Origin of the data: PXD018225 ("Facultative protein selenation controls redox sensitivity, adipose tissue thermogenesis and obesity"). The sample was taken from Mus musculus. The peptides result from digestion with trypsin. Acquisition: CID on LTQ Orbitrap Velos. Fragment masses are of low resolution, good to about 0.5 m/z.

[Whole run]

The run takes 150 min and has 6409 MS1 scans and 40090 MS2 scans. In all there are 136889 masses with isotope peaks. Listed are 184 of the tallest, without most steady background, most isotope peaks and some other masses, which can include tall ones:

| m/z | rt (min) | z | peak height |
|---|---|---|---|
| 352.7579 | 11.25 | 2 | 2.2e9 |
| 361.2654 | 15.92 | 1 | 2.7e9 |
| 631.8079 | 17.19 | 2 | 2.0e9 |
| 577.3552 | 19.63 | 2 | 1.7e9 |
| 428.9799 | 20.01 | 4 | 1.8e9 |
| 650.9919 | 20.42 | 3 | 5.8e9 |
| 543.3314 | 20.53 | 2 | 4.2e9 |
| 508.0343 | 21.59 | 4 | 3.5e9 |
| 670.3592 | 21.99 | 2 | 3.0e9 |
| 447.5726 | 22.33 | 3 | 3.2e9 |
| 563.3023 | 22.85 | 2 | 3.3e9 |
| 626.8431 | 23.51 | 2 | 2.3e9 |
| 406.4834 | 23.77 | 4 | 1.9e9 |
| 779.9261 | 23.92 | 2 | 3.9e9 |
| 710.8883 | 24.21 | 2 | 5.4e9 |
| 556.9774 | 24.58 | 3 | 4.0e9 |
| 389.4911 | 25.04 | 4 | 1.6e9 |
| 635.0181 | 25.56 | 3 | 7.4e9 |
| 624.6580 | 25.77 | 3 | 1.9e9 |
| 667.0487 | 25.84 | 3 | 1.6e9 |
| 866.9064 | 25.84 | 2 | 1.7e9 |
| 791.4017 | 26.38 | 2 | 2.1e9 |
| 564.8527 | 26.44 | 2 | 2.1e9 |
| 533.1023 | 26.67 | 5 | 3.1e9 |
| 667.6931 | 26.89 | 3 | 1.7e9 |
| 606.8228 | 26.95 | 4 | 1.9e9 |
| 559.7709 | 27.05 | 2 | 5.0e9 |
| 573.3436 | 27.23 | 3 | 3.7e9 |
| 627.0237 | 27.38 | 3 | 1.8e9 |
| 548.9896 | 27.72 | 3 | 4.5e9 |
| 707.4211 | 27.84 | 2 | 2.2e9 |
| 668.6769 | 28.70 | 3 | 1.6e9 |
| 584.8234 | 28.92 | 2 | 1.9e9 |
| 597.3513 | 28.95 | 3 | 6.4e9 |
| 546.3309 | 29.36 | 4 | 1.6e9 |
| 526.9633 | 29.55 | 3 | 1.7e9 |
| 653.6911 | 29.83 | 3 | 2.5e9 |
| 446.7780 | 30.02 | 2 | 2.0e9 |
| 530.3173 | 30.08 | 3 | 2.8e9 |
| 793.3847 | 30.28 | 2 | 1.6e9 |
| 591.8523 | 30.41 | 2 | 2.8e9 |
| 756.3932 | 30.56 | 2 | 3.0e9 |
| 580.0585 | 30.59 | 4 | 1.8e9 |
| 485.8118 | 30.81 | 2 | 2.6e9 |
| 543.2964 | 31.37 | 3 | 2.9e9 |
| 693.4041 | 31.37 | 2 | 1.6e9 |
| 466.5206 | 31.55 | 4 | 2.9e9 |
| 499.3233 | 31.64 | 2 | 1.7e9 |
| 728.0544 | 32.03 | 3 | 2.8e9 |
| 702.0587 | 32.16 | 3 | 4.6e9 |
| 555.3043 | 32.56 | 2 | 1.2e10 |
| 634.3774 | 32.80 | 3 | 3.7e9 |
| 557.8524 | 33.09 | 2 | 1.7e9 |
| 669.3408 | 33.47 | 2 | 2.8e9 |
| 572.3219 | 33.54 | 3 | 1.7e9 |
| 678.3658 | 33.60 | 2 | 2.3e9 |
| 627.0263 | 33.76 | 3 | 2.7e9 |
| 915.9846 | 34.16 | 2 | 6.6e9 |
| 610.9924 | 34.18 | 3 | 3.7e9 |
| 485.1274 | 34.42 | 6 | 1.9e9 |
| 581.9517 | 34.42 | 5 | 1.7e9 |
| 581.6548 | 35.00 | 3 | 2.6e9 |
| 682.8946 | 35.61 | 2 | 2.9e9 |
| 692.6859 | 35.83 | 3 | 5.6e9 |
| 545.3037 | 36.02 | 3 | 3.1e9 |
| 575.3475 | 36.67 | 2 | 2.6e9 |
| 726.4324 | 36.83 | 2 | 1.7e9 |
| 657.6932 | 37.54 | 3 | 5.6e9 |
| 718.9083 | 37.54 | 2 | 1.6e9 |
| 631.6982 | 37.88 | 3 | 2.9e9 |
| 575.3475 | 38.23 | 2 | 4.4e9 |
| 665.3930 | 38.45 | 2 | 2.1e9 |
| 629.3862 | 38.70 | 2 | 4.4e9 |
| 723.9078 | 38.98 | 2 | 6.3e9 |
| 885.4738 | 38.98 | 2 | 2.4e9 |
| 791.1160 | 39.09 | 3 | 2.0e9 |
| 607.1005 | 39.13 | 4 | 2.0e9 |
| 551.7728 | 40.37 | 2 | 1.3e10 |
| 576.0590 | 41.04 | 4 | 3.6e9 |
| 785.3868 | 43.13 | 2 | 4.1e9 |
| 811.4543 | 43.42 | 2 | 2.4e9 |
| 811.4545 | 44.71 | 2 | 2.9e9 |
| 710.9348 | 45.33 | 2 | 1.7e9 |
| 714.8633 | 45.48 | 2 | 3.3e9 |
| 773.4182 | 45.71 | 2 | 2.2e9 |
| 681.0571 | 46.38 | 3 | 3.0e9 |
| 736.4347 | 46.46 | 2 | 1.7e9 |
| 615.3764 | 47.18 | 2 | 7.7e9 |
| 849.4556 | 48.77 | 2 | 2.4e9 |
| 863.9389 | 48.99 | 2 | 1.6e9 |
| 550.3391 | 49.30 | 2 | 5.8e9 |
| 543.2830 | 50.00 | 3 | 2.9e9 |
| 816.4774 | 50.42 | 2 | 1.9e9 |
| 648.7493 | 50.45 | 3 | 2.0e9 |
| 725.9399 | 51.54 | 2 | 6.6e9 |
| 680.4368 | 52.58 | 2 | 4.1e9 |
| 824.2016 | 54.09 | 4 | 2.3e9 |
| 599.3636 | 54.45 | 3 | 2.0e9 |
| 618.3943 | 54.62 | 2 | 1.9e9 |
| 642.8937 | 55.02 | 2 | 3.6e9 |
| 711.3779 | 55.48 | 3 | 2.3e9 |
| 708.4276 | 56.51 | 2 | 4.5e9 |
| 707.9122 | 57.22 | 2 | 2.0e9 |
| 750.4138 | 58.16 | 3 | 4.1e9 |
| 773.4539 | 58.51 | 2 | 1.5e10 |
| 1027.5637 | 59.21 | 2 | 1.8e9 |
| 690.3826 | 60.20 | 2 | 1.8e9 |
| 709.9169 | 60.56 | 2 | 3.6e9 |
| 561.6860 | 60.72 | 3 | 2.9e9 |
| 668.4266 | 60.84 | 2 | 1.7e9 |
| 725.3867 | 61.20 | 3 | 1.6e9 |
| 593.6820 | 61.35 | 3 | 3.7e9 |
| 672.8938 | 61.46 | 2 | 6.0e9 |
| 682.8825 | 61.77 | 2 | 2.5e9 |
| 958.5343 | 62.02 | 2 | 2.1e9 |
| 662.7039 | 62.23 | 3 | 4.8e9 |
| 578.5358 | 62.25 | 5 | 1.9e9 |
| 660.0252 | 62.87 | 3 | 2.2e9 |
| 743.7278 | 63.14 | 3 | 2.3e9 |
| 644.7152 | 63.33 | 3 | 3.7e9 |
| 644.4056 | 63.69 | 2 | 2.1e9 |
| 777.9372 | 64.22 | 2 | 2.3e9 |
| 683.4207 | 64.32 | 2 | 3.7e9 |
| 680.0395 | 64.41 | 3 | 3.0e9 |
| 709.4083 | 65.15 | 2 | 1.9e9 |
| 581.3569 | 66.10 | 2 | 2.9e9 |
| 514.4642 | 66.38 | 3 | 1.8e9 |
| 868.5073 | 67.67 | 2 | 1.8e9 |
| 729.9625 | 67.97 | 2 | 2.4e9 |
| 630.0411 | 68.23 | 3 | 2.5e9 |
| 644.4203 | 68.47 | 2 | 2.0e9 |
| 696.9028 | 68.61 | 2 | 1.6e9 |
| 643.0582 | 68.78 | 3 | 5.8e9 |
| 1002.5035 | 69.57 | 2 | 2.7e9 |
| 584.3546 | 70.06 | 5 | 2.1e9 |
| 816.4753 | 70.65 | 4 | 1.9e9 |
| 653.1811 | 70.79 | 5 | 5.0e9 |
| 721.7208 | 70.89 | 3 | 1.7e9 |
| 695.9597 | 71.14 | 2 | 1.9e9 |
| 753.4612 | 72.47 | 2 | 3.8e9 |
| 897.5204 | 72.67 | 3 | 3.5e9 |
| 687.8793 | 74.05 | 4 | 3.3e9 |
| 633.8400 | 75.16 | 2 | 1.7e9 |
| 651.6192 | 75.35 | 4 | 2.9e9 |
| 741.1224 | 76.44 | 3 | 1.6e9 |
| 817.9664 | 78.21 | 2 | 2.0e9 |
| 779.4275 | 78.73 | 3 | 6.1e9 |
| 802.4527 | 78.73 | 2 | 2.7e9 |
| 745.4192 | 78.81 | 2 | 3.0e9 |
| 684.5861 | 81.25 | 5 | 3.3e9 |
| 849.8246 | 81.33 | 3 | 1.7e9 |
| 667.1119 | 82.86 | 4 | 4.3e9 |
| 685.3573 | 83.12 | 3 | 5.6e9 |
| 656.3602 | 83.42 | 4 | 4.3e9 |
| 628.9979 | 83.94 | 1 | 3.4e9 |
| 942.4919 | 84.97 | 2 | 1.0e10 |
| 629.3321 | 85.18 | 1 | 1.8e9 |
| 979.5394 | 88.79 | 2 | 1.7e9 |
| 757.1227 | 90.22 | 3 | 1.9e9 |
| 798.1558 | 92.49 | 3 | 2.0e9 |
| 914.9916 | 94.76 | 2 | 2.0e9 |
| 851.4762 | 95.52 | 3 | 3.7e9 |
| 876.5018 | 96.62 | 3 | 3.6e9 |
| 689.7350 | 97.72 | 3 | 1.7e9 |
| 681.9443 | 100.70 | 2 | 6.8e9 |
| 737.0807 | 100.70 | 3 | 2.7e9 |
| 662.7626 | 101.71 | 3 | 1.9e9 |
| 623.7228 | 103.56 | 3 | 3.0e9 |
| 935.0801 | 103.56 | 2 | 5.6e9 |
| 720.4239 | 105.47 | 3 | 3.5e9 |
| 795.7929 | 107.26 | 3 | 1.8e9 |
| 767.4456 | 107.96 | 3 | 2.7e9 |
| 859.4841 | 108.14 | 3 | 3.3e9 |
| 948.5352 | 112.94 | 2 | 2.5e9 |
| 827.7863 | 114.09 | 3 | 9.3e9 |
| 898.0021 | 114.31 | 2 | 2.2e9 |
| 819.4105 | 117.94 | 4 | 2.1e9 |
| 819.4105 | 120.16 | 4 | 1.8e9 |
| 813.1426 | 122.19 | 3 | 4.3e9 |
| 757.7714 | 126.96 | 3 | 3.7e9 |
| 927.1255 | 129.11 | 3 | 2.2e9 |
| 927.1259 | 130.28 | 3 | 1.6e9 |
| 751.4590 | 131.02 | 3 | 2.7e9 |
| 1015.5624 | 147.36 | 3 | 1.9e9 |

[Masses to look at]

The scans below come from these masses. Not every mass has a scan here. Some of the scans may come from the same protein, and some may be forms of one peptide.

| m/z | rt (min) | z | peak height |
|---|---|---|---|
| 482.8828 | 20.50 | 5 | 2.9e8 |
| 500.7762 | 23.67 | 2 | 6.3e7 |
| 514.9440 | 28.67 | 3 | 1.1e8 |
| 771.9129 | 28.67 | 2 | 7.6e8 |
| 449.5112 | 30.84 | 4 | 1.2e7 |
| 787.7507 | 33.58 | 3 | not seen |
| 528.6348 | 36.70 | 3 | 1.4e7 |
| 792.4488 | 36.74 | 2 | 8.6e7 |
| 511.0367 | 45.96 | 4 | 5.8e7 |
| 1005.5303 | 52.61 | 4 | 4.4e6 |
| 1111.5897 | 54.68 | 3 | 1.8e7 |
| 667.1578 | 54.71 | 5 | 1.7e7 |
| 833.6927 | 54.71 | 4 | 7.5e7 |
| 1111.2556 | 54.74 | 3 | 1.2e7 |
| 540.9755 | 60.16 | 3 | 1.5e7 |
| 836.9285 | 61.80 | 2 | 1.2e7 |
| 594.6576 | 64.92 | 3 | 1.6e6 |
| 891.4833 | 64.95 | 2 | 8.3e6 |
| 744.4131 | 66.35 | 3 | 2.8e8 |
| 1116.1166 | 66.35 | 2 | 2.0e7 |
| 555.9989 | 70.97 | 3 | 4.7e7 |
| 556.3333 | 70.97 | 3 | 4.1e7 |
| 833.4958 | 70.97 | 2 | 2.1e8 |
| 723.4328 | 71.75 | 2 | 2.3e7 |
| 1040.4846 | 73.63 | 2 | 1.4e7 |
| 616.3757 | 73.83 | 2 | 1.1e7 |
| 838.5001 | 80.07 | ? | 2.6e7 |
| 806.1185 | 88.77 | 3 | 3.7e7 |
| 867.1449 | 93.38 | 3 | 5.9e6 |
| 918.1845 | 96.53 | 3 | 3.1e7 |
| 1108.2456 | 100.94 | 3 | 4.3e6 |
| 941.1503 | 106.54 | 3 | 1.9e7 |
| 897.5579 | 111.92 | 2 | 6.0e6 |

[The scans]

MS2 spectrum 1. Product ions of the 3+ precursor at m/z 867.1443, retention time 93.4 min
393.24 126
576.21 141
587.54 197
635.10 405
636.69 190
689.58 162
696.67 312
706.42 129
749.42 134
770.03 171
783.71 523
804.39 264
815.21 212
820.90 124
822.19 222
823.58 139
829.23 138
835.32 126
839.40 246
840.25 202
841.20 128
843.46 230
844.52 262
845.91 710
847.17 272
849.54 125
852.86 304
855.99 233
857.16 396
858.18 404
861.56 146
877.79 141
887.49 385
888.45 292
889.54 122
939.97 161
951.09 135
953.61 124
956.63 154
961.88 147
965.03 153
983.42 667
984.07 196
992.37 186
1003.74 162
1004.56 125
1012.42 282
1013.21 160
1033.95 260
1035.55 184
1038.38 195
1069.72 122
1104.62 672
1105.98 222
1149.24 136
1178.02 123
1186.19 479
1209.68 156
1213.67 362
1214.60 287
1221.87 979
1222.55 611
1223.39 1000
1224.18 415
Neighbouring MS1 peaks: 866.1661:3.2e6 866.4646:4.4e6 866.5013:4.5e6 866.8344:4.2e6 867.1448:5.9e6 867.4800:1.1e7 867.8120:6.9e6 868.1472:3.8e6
Matches: {"(tmt)-YGGQPLFSEK(tmt)FPTLWSGAR": 0.99}
Source protein: Heterogeneous nuclear ribonucleoprotein U-like protein 2 (Hnrnpul2, Q00PI9)
Interpreted peaks: 393.24: b1 | 576.21: y5 | 635.10: b4 | 689.58: y6 | 696.67: y10^2 | 783.71: b10^2 | 804.39: y12^2 | 857.16: b11^2 | 887.49: y8 | 983.42: y15^2 | 992.37: b7 | 1003.74: b14-H2O^2 | 1105.98: b15^2 | 1149.24: b16^2 | 1178.02: b17^2

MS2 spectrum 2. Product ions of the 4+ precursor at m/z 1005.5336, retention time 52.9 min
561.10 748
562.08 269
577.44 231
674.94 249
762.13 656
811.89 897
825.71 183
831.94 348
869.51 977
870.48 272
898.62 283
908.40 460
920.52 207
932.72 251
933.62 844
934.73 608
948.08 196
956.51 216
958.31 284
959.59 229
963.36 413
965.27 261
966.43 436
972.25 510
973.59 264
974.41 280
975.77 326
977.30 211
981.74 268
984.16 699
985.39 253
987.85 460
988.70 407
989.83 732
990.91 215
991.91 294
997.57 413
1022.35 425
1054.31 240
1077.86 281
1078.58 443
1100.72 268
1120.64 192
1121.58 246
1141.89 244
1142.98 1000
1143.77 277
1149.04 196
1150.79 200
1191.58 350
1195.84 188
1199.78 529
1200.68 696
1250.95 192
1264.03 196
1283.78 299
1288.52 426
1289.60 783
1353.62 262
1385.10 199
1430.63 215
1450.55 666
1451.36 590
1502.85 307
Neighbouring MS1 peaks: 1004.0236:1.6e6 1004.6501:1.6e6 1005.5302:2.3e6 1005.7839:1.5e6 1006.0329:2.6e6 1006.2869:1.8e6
Matches: {"(tmt)-K(tmt)TETVC(nem)TFQDGALVQHQQWDGK(tmt)ESTITR": 0.90}
Source protein: Fatty acid-binding protein 5 (Fabp5, Q05816)
Interpreted peaks: 561.10: y8^2 | 577.44: y5 | 762.13: y18^3 | 972.25: y14^2 | 989.83: b13^2 | 1120.64: y8 | 1199.78: y19^2 | 1264.03: y20^2 | 1450.55: b20^2

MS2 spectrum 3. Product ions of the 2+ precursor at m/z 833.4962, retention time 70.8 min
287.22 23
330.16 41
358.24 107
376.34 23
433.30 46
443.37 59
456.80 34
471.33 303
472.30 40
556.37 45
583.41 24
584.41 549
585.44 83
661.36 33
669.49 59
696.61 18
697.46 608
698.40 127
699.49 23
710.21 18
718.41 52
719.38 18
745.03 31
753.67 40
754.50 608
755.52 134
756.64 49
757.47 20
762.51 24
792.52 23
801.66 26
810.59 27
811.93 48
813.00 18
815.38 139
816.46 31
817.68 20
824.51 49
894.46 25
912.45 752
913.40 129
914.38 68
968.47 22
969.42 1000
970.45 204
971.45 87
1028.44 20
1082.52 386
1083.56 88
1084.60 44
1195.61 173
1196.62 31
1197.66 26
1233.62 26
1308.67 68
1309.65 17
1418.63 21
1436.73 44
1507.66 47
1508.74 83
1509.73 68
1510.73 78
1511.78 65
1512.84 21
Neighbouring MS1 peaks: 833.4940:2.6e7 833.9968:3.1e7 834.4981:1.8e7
Matches: {"(tmt)-GALLLGPPGC(nem)GK(tmt)": 0.99}
Source protein: Mitochondrial inner membrane m-AAA protease component paraplegin (Spg7, Q3ULF4)
Interpreted peaks: 287.22: b1 | 330.16: a2 | 358.24: b2 | 376.34: y1 | 433.30: y2 | 443.37: a3 | 456.80: y6^2 | 471.33: b3 | 472.30: b3 iso1 | 556.37: a4 | 584.41: b4 | 585.44: b4 iso1 | 661.36: y3 | 669.49: a5 | 697.46: b5 | 698.40: b5 iso1 | 718.41: y4 | 719.38: y4 iso1 | 754.50: b6 | 755.52: b6 iso1 | 815.38: y5 | 816.46: y5 iso1 | 824.51: parent-H2O^2 | 894.46: y6-H2O | 912.45: y6 | 913.40: y6 iso1 | 969.42: y7 | 970.45: y7 iso1 | 1082.52: y8 | 1083.56: y8 iso1 | 1195.61: y9 | 1196.62: y9 iso1 | 1233.62: b10 | 1308.67: y10 | 1309.65: y10 iso1

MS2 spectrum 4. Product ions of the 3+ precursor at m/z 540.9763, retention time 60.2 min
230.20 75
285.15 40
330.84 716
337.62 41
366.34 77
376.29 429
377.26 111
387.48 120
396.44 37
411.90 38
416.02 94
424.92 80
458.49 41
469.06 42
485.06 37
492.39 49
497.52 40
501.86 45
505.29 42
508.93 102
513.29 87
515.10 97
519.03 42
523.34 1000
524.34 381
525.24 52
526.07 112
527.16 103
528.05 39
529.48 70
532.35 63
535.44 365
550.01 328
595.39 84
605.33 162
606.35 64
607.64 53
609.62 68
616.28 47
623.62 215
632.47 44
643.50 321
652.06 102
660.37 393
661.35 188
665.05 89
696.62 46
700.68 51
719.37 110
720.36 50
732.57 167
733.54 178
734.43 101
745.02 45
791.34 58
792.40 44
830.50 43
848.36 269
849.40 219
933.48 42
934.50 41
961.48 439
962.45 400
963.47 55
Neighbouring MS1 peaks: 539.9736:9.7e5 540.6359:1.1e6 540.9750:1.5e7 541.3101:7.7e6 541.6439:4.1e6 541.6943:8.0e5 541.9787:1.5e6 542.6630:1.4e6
Matches: {"(tmt)-GGFNWGLHFK(tmt)": 0.99}
Source protein: Polypeptide N-acetylgalactosaminyltransferase 11 (Galnt11, Q921L8)
Interpreted peaks: 330.84: y3^2 | 376.29: y1 | 377.26: y1 iso1 | 387.48: y4^2 or b5-H2O^2 | 416.02: y5^2 or b6-H2O^2 | 505.29: y2-H2O | 508.93: y6^2 | 523.34: y2 | 524.34: y2 iso1 | 550.01: b8^2 | 605.33: b4 | 606.35: b4 iso1 | 623.62: b9^2 | 660.37: y3 | 661.35: y3 iso1 | 791.34: b5 | 830.50: y5 | 848.36: b6 | 961.48: b7

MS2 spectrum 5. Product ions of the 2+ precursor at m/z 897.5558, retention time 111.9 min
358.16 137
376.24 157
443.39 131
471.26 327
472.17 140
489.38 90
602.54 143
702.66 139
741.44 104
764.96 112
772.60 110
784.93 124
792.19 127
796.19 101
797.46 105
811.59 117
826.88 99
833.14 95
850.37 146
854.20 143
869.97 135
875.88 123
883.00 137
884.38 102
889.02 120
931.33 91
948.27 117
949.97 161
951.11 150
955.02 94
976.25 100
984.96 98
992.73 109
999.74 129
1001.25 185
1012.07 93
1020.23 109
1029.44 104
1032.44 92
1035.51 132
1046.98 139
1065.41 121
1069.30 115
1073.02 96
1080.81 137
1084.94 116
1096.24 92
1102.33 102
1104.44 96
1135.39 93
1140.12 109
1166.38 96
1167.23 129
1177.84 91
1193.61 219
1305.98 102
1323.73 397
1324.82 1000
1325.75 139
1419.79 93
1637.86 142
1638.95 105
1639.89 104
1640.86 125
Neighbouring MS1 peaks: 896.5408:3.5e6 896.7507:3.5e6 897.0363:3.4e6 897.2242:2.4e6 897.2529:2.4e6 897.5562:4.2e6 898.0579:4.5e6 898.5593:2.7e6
Matches: {"(tmt)-AGIPC(nem)PTVVLLK(tmt)": 0.99}
Source protein: Serine/threonine-protein kinase RIO3 (Riok3, Q9DBU3)
Interpreted peaks: 358.16: b2 | 376.24: y1 | 471.26: b3 | 472.17: b3 iso1 | 489.38: y2 | 602.54: y3 | 1323.73: y9 | 1419.79: y10-NH3

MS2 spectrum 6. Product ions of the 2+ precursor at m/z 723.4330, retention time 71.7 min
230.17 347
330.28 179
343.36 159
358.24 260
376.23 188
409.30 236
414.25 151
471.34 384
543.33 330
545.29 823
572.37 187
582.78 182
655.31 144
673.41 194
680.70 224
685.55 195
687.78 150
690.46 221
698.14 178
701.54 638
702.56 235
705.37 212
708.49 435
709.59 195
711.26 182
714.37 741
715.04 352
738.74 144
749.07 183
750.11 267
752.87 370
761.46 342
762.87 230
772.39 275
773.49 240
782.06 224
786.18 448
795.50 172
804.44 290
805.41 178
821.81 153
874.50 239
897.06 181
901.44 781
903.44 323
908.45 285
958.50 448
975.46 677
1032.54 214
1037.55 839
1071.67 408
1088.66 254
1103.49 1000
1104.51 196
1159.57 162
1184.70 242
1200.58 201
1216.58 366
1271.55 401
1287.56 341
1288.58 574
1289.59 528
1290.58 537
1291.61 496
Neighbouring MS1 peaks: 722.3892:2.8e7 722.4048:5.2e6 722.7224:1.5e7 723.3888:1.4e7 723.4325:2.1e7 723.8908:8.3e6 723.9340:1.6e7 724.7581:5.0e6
Matches: {"(tmt)-GALTTVEGLISR": 0.99}
Source protein: Zinc finger protein ZPR1 (Zpr1, Q62384)
Interpreted peaks: 330.28: a2 | 358.24: b2 | 471.34: b3 | 545.29: y5 | 572.37: b4 | 655.31: b5-H2O | 673.41: b5 | 714.37: parent-H2O^2 | 772.39: b6 | 874.50: y8 | 901.44: b7 | 958.50: b8 | 975.46: y9 | 1071.67: b9 | 1088.66: y10 | 1159.57: y11 | 1184.70: b10 | 1271.55: b11

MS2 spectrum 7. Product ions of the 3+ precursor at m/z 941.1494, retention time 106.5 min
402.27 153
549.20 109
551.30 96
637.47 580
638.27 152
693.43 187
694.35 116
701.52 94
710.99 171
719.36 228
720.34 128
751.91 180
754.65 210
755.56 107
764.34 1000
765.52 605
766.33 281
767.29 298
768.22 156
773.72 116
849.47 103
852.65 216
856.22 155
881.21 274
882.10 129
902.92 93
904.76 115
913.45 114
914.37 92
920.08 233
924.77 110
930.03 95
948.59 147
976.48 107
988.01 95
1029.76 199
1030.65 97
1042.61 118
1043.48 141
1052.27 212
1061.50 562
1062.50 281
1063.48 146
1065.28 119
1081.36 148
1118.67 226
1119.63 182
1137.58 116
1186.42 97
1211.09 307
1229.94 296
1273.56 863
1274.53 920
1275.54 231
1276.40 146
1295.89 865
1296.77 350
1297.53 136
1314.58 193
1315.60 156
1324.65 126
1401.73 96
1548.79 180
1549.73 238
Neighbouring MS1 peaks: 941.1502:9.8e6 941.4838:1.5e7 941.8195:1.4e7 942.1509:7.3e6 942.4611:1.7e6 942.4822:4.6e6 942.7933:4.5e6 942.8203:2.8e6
Matches: {"(tmt)-QFGMAPSIGPVSFPEAQEGLM(ox)GIGR": 0.99}
Source protein: Mitochondrial inner membrane m-AAA protease component paraplegin (Spg7, Q3ULF4)
Interpreted peaks: 402.27: y4 | 549.20: y5 | 637.47: y12^2 | 693.43: b4 | 701.52: b12^2 | 710.99: y13^2 | 719.36: y7 | 720.34: y7 iso1 | 754.65: y14^2 | 764.34: b5 | 765.52: b5 iso1 | 852.65: y16^2 | 881.21: y17^2 | 976.48: y9 | 1029.76: y20^2 | 1052.27: b18^2 | 1061.50: b8 | 1062.50: b8 iso1 | 1065.28: y21^2 | 1118.67: b9 | 1119.63: b9 iso1 | 1211.09: b21^2 | 1273.56: y12 | 1295.89: b23^2 | 1314.58: b11 | 1315.60: b11 iso1 | 1324.65: b24^2 | 1401.73: b12 | 1548.79: b13

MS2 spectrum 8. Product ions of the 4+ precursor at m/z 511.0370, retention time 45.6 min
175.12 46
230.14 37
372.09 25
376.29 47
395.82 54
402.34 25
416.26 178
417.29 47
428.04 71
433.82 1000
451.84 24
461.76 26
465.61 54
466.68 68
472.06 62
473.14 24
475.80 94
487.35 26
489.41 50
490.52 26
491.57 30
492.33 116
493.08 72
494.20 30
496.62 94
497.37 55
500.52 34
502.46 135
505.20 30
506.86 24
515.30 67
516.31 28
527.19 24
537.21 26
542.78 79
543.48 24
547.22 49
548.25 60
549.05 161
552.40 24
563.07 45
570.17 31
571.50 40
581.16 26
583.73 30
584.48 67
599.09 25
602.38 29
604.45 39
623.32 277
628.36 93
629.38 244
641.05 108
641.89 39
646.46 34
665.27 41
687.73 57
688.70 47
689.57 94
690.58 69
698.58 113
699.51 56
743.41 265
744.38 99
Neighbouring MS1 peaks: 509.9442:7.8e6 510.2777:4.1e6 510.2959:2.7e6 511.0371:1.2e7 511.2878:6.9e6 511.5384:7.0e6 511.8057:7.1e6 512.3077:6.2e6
Matches: {"(tmt)-ADVLDNALMRPGRLDR": 0.90}
Source protein: Mitochondrial inner membrane m-AAA protease component paraplegin (Spg7, Q3ULF4)
Interpreted peaks: 175.12: y1 | 416.26: b2 | 417.29: b2 iso1 | 433.82: y11^3 | 487.35: a3 | 515.30: b3 | 516.31: b3 iso1 | 623.32: b15^3 | 628.36: b4 | 641.05: y11-H2O^2 | 698.58: y12-H2O^2 | 743.41: b5 | 744.38: b5 iso1

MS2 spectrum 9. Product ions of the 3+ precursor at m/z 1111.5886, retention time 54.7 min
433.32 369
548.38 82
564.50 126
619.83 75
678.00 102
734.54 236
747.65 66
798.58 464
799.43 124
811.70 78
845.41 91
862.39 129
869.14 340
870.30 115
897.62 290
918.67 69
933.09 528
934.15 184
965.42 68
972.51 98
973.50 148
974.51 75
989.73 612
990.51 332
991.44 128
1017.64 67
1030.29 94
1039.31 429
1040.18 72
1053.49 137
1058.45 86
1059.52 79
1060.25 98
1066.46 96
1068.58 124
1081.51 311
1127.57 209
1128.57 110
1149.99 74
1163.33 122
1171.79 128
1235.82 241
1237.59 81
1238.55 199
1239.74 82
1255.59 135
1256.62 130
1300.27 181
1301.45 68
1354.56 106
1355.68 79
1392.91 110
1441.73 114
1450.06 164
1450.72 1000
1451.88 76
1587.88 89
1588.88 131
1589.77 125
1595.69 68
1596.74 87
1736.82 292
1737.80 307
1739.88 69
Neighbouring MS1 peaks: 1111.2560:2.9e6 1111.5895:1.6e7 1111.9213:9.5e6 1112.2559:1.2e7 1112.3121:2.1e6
Matches: {"(tmt)-K(tmt)TETVC(nem)TFQDGALVQHQQWDGK(tmt) picked at isotope +1": 0.95}
Source protein: Fatty acid-binding protein 5 (Fabp5, Q05816)
Interpreted peaks: 433.32: y2 | 548.38: y3 | 564.50: y7^2 | 678.00: y9^2 | 734.54: y4 or y10^2 | 747.65: b8^2 | 798.58: y12^2 | 811.70: b9^2 | 845.41: y5-NH3 | 862.39: y5 | 869.14: b10^2 | 897.62: b11^2 | 918.67: b4 | 933.09: b12^2 | 972.51: y6-H2O | 973.50: y6-NH3 | 974.51: y6-NH3 iso1 | 989.73: b13^2 | 990.51: y6 | 991.44: y6 iso1 | 1017.64: b5 | 1030.29: b14-H2O^2 | 1039.31: b14^2 | 1127.57: y7 | 1128.57: y7 iso1 | 1171.79: b16^2 | 1235.82: b17^2 | 1237.59: y8-H2O | 1238.55: y8-NH3 | 1239.74: y8-NH3 iso1 | 1255.59: y8 | 1256.62: y8 iso1 | 1354.56: y9 | 1355.68: y9 iso1 | 1392.91: b19^2 | 1450.06: b20^2 | 1595.69: y12 | 1736.82: b10 | 1737.80: b10 iso1

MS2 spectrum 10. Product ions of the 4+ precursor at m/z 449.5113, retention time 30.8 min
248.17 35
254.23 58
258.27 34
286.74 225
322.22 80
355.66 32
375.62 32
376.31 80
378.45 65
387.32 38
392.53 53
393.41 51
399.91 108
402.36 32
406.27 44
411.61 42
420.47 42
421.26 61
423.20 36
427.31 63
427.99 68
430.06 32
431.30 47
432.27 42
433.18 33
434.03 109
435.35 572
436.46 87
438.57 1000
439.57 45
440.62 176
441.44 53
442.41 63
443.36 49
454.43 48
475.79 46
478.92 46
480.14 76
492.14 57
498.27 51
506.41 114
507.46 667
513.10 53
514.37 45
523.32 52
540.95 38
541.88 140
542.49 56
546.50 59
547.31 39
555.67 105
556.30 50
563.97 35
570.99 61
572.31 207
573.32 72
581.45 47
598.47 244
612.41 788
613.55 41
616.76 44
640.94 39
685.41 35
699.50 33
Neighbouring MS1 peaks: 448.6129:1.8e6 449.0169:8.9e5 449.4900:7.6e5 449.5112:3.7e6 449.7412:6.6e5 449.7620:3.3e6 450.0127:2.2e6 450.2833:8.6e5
Matches: {"(tmt)-REPSAVSGPLHLFR": 0.99}
Source protein: N-acetylglucosamine-1-phosphotransferase subunit gamma (Gnptg, Q6S5C2)
Interpreted peaks: 286.74: y4^2 | 322.22: y2 | 435.35: y3 | 436.46: y3 iso1 | 507.46: b8^2 | 555.67: b9^2 | 572.31: y4 | 573.32: y4 iso1 | 612.41: b3 or b10^2 | 685.41: y5 | 699.50: b4

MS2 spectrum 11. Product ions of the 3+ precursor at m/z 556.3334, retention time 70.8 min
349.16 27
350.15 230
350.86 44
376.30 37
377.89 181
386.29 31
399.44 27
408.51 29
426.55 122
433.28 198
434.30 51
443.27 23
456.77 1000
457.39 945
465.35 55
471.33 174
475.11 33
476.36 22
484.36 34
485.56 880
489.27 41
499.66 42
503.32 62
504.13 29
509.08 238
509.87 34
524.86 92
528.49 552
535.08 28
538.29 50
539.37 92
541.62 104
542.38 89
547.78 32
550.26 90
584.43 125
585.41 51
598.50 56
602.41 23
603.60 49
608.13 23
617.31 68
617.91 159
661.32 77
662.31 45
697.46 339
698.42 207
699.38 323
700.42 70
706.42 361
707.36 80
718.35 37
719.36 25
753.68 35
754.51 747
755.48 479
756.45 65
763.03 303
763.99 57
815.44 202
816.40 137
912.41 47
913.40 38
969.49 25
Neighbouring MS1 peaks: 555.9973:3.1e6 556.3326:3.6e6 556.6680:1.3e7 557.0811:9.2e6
Matches: {"(tmt)-GALLLGPPGC(nem)GK(tmt) picked at isotope +1": 0.99}
Source protein: Mitochondrial inner membrane m-AAA protease component paraplegin (Spg7, Q3ULF4)
Interpreted peaks: 376.30: y1 | 377.89: b6^2 | 426.55: b7^2 | 433.28: y2 | 434.30: y2 iso1 | 456.77: y6^2 | 471.33: b3 | 485.56: y7^2 | 503.32: b9^2 | 541.62: y8^2 | 550.26: parent-H2O^3 | 584.43: b4 | 585.41: b4 iso1 | 598.50: y9^2 | 661.32: y3 | 697.46: b5 | 718.35: y4 | 754.51: b6 | 815.44: y5 | 816.40: y5 iso1 | 912.41: y6 | 969.49: y7

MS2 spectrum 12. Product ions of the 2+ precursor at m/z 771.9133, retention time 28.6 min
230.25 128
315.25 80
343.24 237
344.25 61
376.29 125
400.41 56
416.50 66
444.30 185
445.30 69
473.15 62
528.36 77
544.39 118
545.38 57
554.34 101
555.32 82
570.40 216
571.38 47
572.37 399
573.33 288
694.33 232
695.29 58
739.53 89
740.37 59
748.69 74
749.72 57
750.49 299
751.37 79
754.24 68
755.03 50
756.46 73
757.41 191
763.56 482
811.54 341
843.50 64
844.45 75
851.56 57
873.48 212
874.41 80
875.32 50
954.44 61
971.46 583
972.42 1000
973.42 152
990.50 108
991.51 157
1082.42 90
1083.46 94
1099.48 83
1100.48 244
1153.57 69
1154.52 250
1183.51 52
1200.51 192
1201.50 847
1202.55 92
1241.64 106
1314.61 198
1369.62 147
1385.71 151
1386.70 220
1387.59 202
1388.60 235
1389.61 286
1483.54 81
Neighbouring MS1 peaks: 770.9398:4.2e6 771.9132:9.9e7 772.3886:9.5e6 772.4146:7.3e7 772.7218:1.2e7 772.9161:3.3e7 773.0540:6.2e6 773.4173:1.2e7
Matches: {"(tmt)-LTQPSSFYSQR": 0.99}
Source protein: Mitochondrial inner membrane m-AAA protease component paraplegin (Spg7, Q3ULF4)
Interpreted peaks: 315.25: a1 | 343.24: b1 | 444.30: b2 | 445.30: b2 iso1 | 544.39: a3 | 554.34: b3-H2O | 572.37: b3 | 756.46: b5 | 843.50: b6 | 874.41: y7 | 875.32: y7 iso1 | 954.44: y8-NH3 | 971.46: y8 | 990.50: b7 | 1082.42: y9-NH3 | 1099.48: y9 | 1153.57: b8 | 1183.51: y10-NH3 | 1200.51: y10

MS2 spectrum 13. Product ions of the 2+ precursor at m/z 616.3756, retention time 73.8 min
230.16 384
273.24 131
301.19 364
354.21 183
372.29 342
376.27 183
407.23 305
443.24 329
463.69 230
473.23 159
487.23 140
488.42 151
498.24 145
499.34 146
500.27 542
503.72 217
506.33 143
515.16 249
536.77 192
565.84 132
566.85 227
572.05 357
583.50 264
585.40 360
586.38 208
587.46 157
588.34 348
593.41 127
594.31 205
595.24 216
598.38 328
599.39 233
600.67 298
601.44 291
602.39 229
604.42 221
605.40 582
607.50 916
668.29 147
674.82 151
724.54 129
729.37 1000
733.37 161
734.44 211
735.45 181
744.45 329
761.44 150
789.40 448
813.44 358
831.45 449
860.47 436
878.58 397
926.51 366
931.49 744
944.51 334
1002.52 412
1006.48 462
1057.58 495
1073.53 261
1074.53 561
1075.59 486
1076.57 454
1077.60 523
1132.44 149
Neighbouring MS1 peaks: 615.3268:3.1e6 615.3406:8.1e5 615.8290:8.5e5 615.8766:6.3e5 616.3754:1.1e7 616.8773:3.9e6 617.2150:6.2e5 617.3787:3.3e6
Matches: {"(tmt)-AAAGLMSLLR": 0.99}
Source protein: Isoform 2 of Cell division cycle protein 27 homolog (Cdc27, A2A6Q5-2)
Interpreted peaks: 273.24: a1 | 301.19: b1 | 354.21: b2-H2O | 372.29: b2 | 443.24: b3 | 488.42: y4 | 500.27: b4 | 607.50: parent-H2O^2 | 744.45: b6 | 789.40: y7 | 813.44: b7-H2O | 831.45: b7 | 860.47: y8 | 926.51: b8-H2O | 931.49: y9 | 944.51: b8 | 1057.58: b9

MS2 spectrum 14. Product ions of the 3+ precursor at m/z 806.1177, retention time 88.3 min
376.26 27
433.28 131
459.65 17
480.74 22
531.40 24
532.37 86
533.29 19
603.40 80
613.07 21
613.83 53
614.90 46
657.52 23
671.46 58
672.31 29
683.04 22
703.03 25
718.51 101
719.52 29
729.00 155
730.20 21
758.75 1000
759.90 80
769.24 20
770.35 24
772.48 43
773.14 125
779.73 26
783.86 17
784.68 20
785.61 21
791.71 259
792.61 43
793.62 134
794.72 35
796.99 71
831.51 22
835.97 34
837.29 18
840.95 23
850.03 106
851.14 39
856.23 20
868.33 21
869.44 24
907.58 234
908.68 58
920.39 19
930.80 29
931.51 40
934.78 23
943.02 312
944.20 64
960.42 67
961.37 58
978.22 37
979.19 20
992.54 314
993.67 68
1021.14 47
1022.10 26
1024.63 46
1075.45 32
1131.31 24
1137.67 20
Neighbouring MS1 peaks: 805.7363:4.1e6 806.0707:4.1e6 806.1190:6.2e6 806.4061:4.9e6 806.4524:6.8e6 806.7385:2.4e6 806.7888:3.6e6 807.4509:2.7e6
Matches: {"(tmt)-ARAPC(nem)IVYIDEIDAVGK(tmt)": 0.99}
Source protein: Mitochondrial inner membrane m-AAA protease component paraplegin (Spg7, Q3ULF4)
Interpreted peaks: 376.26: y1 | 433.28: y2 | 532.37: y3 | 533.29: y3 iso1 | 603.40: y4 | 671.46: b9^2 | 718.51: y5 | 719.52: y5 iso1 | 729.00: b10^2 | 793.62: b11^2 | 831.51: y6 | 850.03: b12^2 | 907.58: b13^2 | 943.02: b14^2 | 992.54: b15^2 | 1021.14: b16^2

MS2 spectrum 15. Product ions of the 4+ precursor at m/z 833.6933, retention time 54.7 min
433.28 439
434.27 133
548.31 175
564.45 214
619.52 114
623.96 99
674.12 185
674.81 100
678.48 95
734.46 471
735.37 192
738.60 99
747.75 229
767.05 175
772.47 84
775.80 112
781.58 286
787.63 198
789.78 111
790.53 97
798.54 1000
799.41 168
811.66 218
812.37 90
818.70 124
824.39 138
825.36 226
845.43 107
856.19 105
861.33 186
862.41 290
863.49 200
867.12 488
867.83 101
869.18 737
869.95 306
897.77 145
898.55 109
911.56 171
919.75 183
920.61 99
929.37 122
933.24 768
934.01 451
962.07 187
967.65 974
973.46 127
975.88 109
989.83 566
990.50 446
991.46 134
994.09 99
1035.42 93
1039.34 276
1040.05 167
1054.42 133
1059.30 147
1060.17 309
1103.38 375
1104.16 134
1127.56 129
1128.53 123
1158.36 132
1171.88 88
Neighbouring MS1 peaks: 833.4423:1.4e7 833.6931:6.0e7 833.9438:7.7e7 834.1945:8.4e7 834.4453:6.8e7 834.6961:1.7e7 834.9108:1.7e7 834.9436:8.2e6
Against scan 2, the neutral mass is about 687.36 Da lighter. Recurring here: scan 2's b13^2. Shifted by that mass, divided by the ion's charge: that scan's y8 to 433.28 (y2 here), y19^2 to 856.19 (y13^2 here).
Matches: {"(tmt)-K(tmt)TETVC(nem)TFQDGALVQHQQWDGK(tmt)": 0.99}
Source protein: Fatty acid-binding protein 5 (Fabp5, Q05816)
Interpreted peaks: 433.28: y2 | 434.27: y2 iso1 | 548.31: y3 | 564.45: y7^2 | 674.12: b7^2 | 734.46: y4 | 735.37: y4 iso1 | 798.54: y12^2 | 811.66: b9^2 | 845.43: y5-NH3 | 856.19: y13^2 | 862.41: y5 | 863.49: y5 iso1 | 867.12: b18^3 | 869.18: b10^2 | 897.77: b11^2 | 933.24: b12^2 | 973.46: y6-NH3 | 989.83: b13^2 | 990.50: y6 | 991.46: y6 iso1 | 1039.34: b14^2 | 1103.38: b15^2 | 1127.56: y7 | 1158.36: y17^2 | 1171.88: b16^2

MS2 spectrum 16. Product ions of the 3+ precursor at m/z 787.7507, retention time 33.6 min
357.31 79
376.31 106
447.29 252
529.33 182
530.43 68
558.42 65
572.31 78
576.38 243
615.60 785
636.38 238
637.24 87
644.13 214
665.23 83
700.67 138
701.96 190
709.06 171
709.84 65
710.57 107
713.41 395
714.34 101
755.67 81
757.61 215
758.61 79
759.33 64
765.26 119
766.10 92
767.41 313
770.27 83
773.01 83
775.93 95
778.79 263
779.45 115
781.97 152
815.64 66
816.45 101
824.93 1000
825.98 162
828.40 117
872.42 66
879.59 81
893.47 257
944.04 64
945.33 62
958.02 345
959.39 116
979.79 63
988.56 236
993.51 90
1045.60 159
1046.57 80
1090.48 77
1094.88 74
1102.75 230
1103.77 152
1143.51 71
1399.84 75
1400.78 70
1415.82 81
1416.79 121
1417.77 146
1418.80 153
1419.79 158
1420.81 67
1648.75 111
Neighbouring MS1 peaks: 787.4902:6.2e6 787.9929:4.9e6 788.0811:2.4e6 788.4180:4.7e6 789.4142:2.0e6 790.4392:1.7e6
Matches: {"(tmt)-RPFSQGLQQMMDHEAK(tmt)": 0.99}
Source protein: Mitochondrial inner membrane m-AAA protease component paraplegin (Spg7, Q3ULF4)
Interpreted peaks: 357.31: y4^2 | 376.31: y1 | 447.29: y2 | 558.42: y3-H2O | 576.38: y3 | 636.38: b9^2 | 701.96: b10^2 | 713.41: y4 | 714.34: y4 iso1 | 767.41: b11^2 | 781.97: parent-H2O^3 | 824.93: b12^2 | 828.40: y5 | 893.47: b13^2 | 958.02: b14^2 | 959.39: y6 | 988.56: y15^2 | 993.51: b15^2 | 1090.48: y7 | 1143.51: b8 | 1648.75: b12

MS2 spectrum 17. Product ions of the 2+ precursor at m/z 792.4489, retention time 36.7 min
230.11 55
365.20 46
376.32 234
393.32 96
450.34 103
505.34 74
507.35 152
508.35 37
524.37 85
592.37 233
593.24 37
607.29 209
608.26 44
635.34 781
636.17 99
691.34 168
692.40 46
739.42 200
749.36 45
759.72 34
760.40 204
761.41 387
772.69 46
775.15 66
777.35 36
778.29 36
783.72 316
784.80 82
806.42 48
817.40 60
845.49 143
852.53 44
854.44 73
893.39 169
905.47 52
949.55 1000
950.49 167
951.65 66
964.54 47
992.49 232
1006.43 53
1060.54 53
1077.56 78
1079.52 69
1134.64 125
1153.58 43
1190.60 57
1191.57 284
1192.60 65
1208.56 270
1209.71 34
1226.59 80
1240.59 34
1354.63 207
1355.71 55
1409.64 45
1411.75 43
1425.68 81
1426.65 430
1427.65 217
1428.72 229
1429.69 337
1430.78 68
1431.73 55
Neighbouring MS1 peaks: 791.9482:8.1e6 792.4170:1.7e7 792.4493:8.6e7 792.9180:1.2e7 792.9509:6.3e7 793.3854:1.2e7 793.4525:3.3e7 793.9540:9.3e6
Against scan 1, this peptide measures about 1015.53 Da lighter. Recurring here: that scan's b1, b4 and b7.
Matches: {"(tmt)-YGGQPLFSEK(tmt)": 0.99}
Source protein: Heterogeneous nuclear ribonucleoprotein U-like protein 2 (Hnrnpul2, Q00PI9)
Interpreted peaks: 365.20: a1 | 376.32: y1 | 393.32: b1 | 450.34: b2 | 505.34: y2 | 507.35: b3 | 508.35: b3 iso1 | 592.37: y3 | 593.24: y3 iso1 | 607.29: a4 | 635.34: b4 | 636.17: b4 iso1 | 739.42: y4 | 783.72: parent-H2O^2 | 817.40: a6 | 845.49: b6 | 852.53: y5 | 949.55: y6 | 950.49: y6 iso1 | 964.54: a7 | 992.49: b7 | 1060.54: y7-NH3 | 1077.56: y7 | 1079.52: b8 | 1134.64: y8 | 1190.60: b9-H2O | 1191.57: y9 or b9-NH3 | 1208.56: b9 | 1209.71: b9 iso1

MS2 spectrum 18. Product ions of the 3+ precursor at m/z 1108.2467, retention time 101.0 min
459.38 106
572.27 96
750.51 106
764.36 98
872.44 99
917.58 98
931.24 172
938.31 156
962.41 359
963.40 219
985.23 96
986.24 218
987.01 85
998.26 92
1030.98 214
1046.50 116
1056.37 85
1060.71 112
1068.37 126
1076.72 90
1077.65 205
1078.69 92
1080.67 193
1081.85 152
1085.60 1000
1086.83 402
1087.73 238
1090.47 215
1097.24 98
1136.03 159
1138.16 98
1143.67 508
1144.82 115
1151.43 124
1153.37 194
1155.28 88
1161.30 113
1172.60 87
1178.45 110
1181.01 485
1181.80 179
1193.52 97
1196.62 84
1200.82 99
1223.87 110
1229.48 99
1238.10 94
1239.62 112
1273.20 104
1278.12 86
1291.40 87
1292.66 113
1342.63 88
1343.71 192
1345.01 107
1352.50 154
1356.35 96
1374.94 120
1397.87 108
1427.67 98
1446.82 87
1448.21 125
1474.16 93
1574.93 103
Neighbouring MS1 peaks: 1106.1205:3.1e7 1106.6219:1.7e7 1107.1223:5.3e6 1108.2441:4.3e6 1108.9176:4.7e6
Matches: {"(tmt)-K(tmt)ASGDLIPWTVSEQFQDPDFGGLSGGR": 0.90}
Source protein: RNA cytidine acetyltransferase (Nat10, Q8K224)
Interpreted peaks: 459.38: b5^2 | 750.51: y8 | 764.36: b10^2 | 917.58: b5 | 962.41: y10 | 963.40: y10 iso1 | 986.24: b14^2 | 1077.65: y11 | 1078.69: y11 iso1 | 1090.47: y20^2 | 1143.67: b7 | 1144.82: b7 iso1 | 1181.01: b17^2 | 1229.48: b18^2 | 1352.50: y13 | 1474.16: b23^2 | 1574.93: b26^2

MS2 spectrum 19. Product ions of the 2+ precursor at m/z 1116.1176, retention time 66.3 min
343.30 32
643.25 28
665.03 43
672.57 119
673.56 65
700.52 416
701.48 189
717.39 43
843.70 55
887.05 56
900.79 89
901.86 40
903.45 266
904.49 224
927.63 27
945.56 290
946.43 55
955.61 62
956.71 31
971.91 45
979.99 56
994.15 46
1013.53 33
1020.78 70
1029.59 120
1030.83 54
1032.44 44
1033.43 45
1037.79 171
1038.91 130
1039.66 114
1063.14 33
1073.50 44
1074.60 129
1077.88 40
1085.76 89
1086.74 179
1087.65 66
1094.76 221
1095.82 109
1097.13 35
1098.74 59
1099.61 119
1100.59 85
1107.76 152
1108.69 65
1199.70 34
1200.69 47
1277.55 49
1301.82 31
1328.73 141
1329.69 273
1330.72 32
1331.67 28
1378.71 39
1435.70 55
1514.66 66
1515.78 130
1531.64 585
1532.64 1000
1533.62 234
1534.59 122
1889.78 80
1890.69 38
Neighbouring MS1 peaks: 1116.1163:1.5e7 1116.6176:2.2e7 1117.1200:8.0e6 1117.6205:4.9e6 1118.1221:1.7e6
Matches: {"(tmt)-LK(tmt)PGTMIEWGNNWAR": 0.99}
Source protein: Protein NipSnap homolog 1 (Nipsnap1, O55125)
Interpreted peaks: 343.30: b1 | 643.25: y5-NH3 | 672.57: a2 | 700.52: b2 | 701.48: b2 iso1 | 717.39: y6 | 900.79: b12^2 | 903.45: y7 | 927.63: a5 | 955.61: b5 | 956.71: b5 iso1 | 1032.44: y8 | 1086.74: b6 | 1087.65: b6 iso1 | 1199.70: b7 | 1328.73: b8 | 1531.64: y13

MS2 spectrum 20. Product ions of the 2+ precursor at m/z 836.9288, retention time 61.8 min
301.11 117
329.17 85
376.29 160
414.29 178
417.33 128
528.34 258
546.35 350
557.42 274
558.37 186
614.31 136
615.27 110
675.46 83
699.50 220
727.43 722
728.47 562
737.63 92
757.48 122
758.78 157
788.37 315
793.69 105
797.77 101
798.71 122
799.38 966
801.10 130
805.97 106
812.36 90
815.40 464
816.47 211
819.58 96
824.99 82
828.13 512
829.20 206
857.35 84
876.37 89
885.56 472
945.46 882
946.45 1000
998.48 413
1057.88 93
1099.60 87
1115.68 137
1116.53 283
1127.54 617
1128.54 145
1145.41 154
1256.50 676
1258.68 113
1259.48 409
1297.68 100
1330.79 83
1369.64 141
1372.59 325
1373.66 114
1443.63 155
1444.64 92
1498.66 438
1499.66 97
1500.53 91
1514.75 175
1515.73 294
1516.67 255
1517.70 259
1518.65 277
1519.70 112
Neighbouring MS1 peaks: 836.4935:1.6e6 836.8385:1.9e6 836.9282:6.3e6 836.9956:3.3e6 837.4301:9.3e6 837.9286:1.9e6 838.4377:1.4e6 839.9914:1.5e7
Matches: {"(tmt)-ALNC(nem)EIEELER": 0.99}
Source protein: Structural maintenance of chromosomes protein 2 (Smc2, Q8CG48)
Interpreted peaks: 301.11: b1 | 414.29: b2 | 417.33: y3 | 528.34: b3 | 546.35: y4 | 788.37: y6 | 828.13: parent-H2O^2 | 857.35: a5 | 998.48: b6 | 1127.54: b7 | 1128.54: b7 iso1 | 1145.41: y8 | 1256.50: b8 | 1259.48: y9 | 1369.64: b9 | 1372.59: y10 | 1373.66: y10 iso1 | 1498.66: b10 | 1499.66: b10 iso1

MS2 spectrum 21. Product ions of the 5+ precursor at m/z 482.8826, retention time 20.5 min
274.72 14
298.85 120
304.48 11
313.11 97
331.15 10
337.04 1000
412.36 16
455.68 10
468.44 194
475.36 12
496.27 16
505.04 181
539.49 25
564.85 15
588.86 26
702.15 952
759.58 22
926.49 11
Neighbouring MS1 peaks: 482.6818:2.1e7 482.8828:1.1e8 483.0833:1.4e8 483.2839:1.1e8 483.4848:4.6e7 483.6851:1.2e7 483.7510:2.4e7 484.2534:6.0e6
Matches: unidentified

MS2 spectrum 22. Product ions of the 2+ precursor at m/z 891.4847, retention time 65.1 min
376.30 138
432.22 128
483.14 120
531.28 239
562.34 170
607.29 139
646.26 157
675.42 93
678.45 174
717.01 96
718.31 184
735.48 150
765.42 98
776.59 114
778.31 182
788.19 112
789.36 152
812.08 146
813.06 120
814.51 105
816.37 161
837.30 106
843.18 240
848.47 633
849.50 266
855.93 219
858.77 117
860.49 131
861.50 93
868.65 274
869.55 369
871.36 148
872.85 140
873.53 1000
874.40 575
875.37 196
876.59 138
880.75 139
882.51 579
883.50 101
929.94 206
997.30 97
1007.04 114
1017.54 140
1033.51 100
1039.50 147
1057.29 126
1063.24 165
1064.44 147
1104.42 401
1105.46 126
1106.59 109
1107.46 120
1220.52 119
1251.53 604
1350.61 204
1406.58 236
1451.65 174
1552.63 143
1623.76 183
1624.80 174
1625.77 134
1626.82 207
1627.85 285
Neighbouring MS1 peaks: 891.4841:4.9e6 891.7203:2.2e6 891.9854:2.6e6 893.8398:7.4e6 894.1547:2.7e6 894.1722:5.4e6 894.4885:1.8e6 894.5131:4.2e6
Matches: {"(tmt)-TTVFSC(nem)NLGEK(tmt)": 0.99}
Source protein: Fatty acid-binding protein 5 (Fabp5, Q05816)
Interpreted peaks: 376.30: y1 | 432.22: b2 | 531.28: b3 | 562.34: y3 | 675.42: y4 | 678.45: b4 | 765.42: b5 | 789.36: y5 | 882.51: parent-H2O^2 | 1017.54: y6 | 1104.42: y7 | 1105.46: y7 iso1 | 1107.46: b7 | 1220.52: b8 | 1251.53: y8 | 1350.61: y9 | 1406.58: b10 | 1451.65: y10

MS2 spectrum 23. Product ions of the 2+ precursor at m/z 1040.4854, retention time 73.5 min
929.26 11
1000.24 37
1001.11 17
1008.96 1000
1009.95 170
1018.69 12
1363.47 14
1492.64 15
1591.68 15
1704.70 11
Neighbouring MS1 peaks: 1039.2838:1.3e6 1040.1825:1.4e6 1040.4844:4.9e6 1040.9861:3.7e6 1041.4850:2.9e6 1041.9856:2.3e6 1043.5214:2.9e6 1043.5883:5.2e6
Matches: {"(tmt)-M(ox)IVEC(nem)VMNNATC(nem)TR": 0.40, "(tmt)-MIVEC(nem)VM(ox)NNATC(nem)TR": 0.20}
These differ only in where the modification sits.
Source protein: Fatty acid-binding protein 5 (Fabp5, Q05816), if the peptide is right
Interpreted peaks, taking the likeliest candidate: no assignments

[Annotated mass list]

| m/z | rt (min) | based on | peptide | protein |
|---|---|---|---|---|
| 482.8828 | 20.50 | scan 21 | unknown | - |
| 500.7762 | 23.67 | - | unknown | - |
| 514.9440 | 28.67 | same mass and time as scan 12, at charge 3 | (tmt)-LTQPSSFYSQR | Spg7 |
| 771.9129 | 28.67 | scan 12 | (tmt)-LTQPSSFYSQR | Spg7 |
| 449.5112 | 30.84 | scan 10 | (tmt)-REPSAVSGPLHLFR | Gnptg |
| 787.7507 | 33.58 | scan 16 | (tmt)-RPFSQGLQQMMDHEAK(tmt) | Spg7 |
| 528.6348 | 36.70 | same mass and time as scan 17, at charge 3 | (tmt)-YGGQPLFSEK(tmt) | Hnrnpul2 |
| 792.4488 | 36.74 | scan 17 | (tmt)-YGGQPLFSEK(tmt) | Hnrnpul2 |
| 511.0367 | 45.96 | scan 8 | (tmt)-ADVLDNALMRPGRLDR | Spg7 |
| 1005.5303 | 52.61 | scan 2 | (tmt)-K(tmt)TETVC(nem)TFQDGALVQHQQWDGK(tmt)ESTITR | Fabp5 |
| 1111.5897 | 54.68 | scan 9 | (tmt)-K(tmt)TETVC(nem)TFQDGALVQHQQWDGK(tmt) picked at isotope +1 | Fabp5 |
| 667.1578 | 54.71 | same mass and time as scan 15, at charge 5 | (tmt)-K(tmt)TETVC(nem)TFQDGALVQHQQWDGK(tmt) | Fabp5 |
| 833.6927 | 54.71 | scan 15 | (tmt)-K(tmt)TETVC(nem)TFQDGALVQHQQWDGK(tmt) | Fabp5 |
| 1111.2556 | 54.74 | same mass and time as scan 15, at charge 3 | (tmt)-K(tmt)TETVC(nem)TFQDGALVQHQQWDGK(tmt) | Fabp5 |
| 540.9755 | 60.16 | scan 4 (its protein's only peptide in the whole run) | (tmt)-GGFNWGLHFK(tmt) | Galnt11 (rests on one peptide) |
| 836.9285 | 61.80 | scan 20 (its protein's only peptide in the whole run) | (tmt)-ALNC(nem)EIEELER | Smc2 (rests on one peptide) |
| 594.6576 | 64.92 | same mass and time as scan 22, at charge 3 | (tmt)-TTVFSC(nem)NLGEK(tmt) | Fabp5 |
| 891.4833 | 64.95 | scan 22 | (tmt)-TTVFSC(nem)NLGEK(tmt) | Fabp5 |
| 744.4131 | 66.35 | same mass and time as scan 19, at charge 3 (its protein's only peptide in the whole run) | (tmt)-LK(tmt)PGTMIEWGNNWAR | Nipsnap1 (rests on one peptide) |
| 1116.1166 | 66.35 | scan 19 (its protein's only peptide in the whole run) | (tmt)-LK(tmt)PGTMIEWGNNWAR | Nipsnap1 (rests on one peptide) |
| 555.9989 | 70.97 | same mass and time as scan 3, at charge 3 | (tmt)-GALLLGPPGC(nem)GK(tmt) | Spg7 |
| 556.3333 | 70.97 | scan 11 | (tmt)-GALLLGPPGC(nem)GK(tmt) picked at isotope +1 | Spg7 |
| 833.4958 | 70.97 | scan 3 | (tmt)-GALLLGPPGC(nem)GK(tmt) | Spg7 |
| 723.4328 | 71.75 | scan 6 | (tmt)-GALTTVEGLISR | Zpr1 |
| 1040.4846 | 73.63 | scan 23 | (tmt)-M(ox)IVEC(nem)VMNNATC(nem)TR (only a guess) | Fabp5, if the peptide is right |
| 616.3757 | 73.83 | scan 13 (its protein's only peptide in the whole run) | (tmt)-AAAGLMSLLR | Cdc27 (rests on one peptide) |
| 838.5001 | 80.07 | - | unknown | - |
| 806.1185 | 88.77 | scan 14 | (tmt)-ARAPC(nem)IVYIDEIDAVGK(tmt) | Spg7 |
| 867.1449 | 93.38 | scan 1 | (tmt)-YGGQPLFSEK(tmt)FPTLWSGAR | Hnrnpul2 |
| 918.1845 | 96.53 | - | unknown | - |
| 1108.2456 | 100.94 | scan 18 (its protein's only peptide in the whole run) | (tmt)-K(tmt)ASGDLIPWTVSEQFQDPDFGGLSGGR | Nat10 (rests on one peptide) |
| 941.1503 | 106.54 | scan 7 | (tmt)-QFGMAPSIGPVSFPEAQEGLM(ox)GIGR | Spg7 |
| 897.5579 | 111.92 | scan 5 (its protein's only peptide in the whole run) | (tmt)-AGIPC(nem)PTVVLLK(tmt) | Riok3 (rests on one peptide) |

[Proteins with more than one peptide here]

- Scans 1 and 17: 2 peptides of Heterogeneous nuclear ribonucleoprotein U-like protein 2 (Hnrnpul2, Q00PI9). These scans cover residues 262-280 of its 745 residues.
- Scans 2, 9, 15 and 22: 3 peptides of Fatty acid-binding protein 5 (Fabp5, Q05816). These scans cover residues 62-72 and 82-109 of its 135 residues. Scan 23 may belong here too.
- Scans 3, 7, 8, 11, 12, 14 and 16: 6 peptides of Mitochondrial inner membrane m-AAA protease component paraplegin (Spg7, Q3ULF4). These scans cover residues 344-355, 399-415, 458-473, 498-508 and 664-704 of its 781 residues.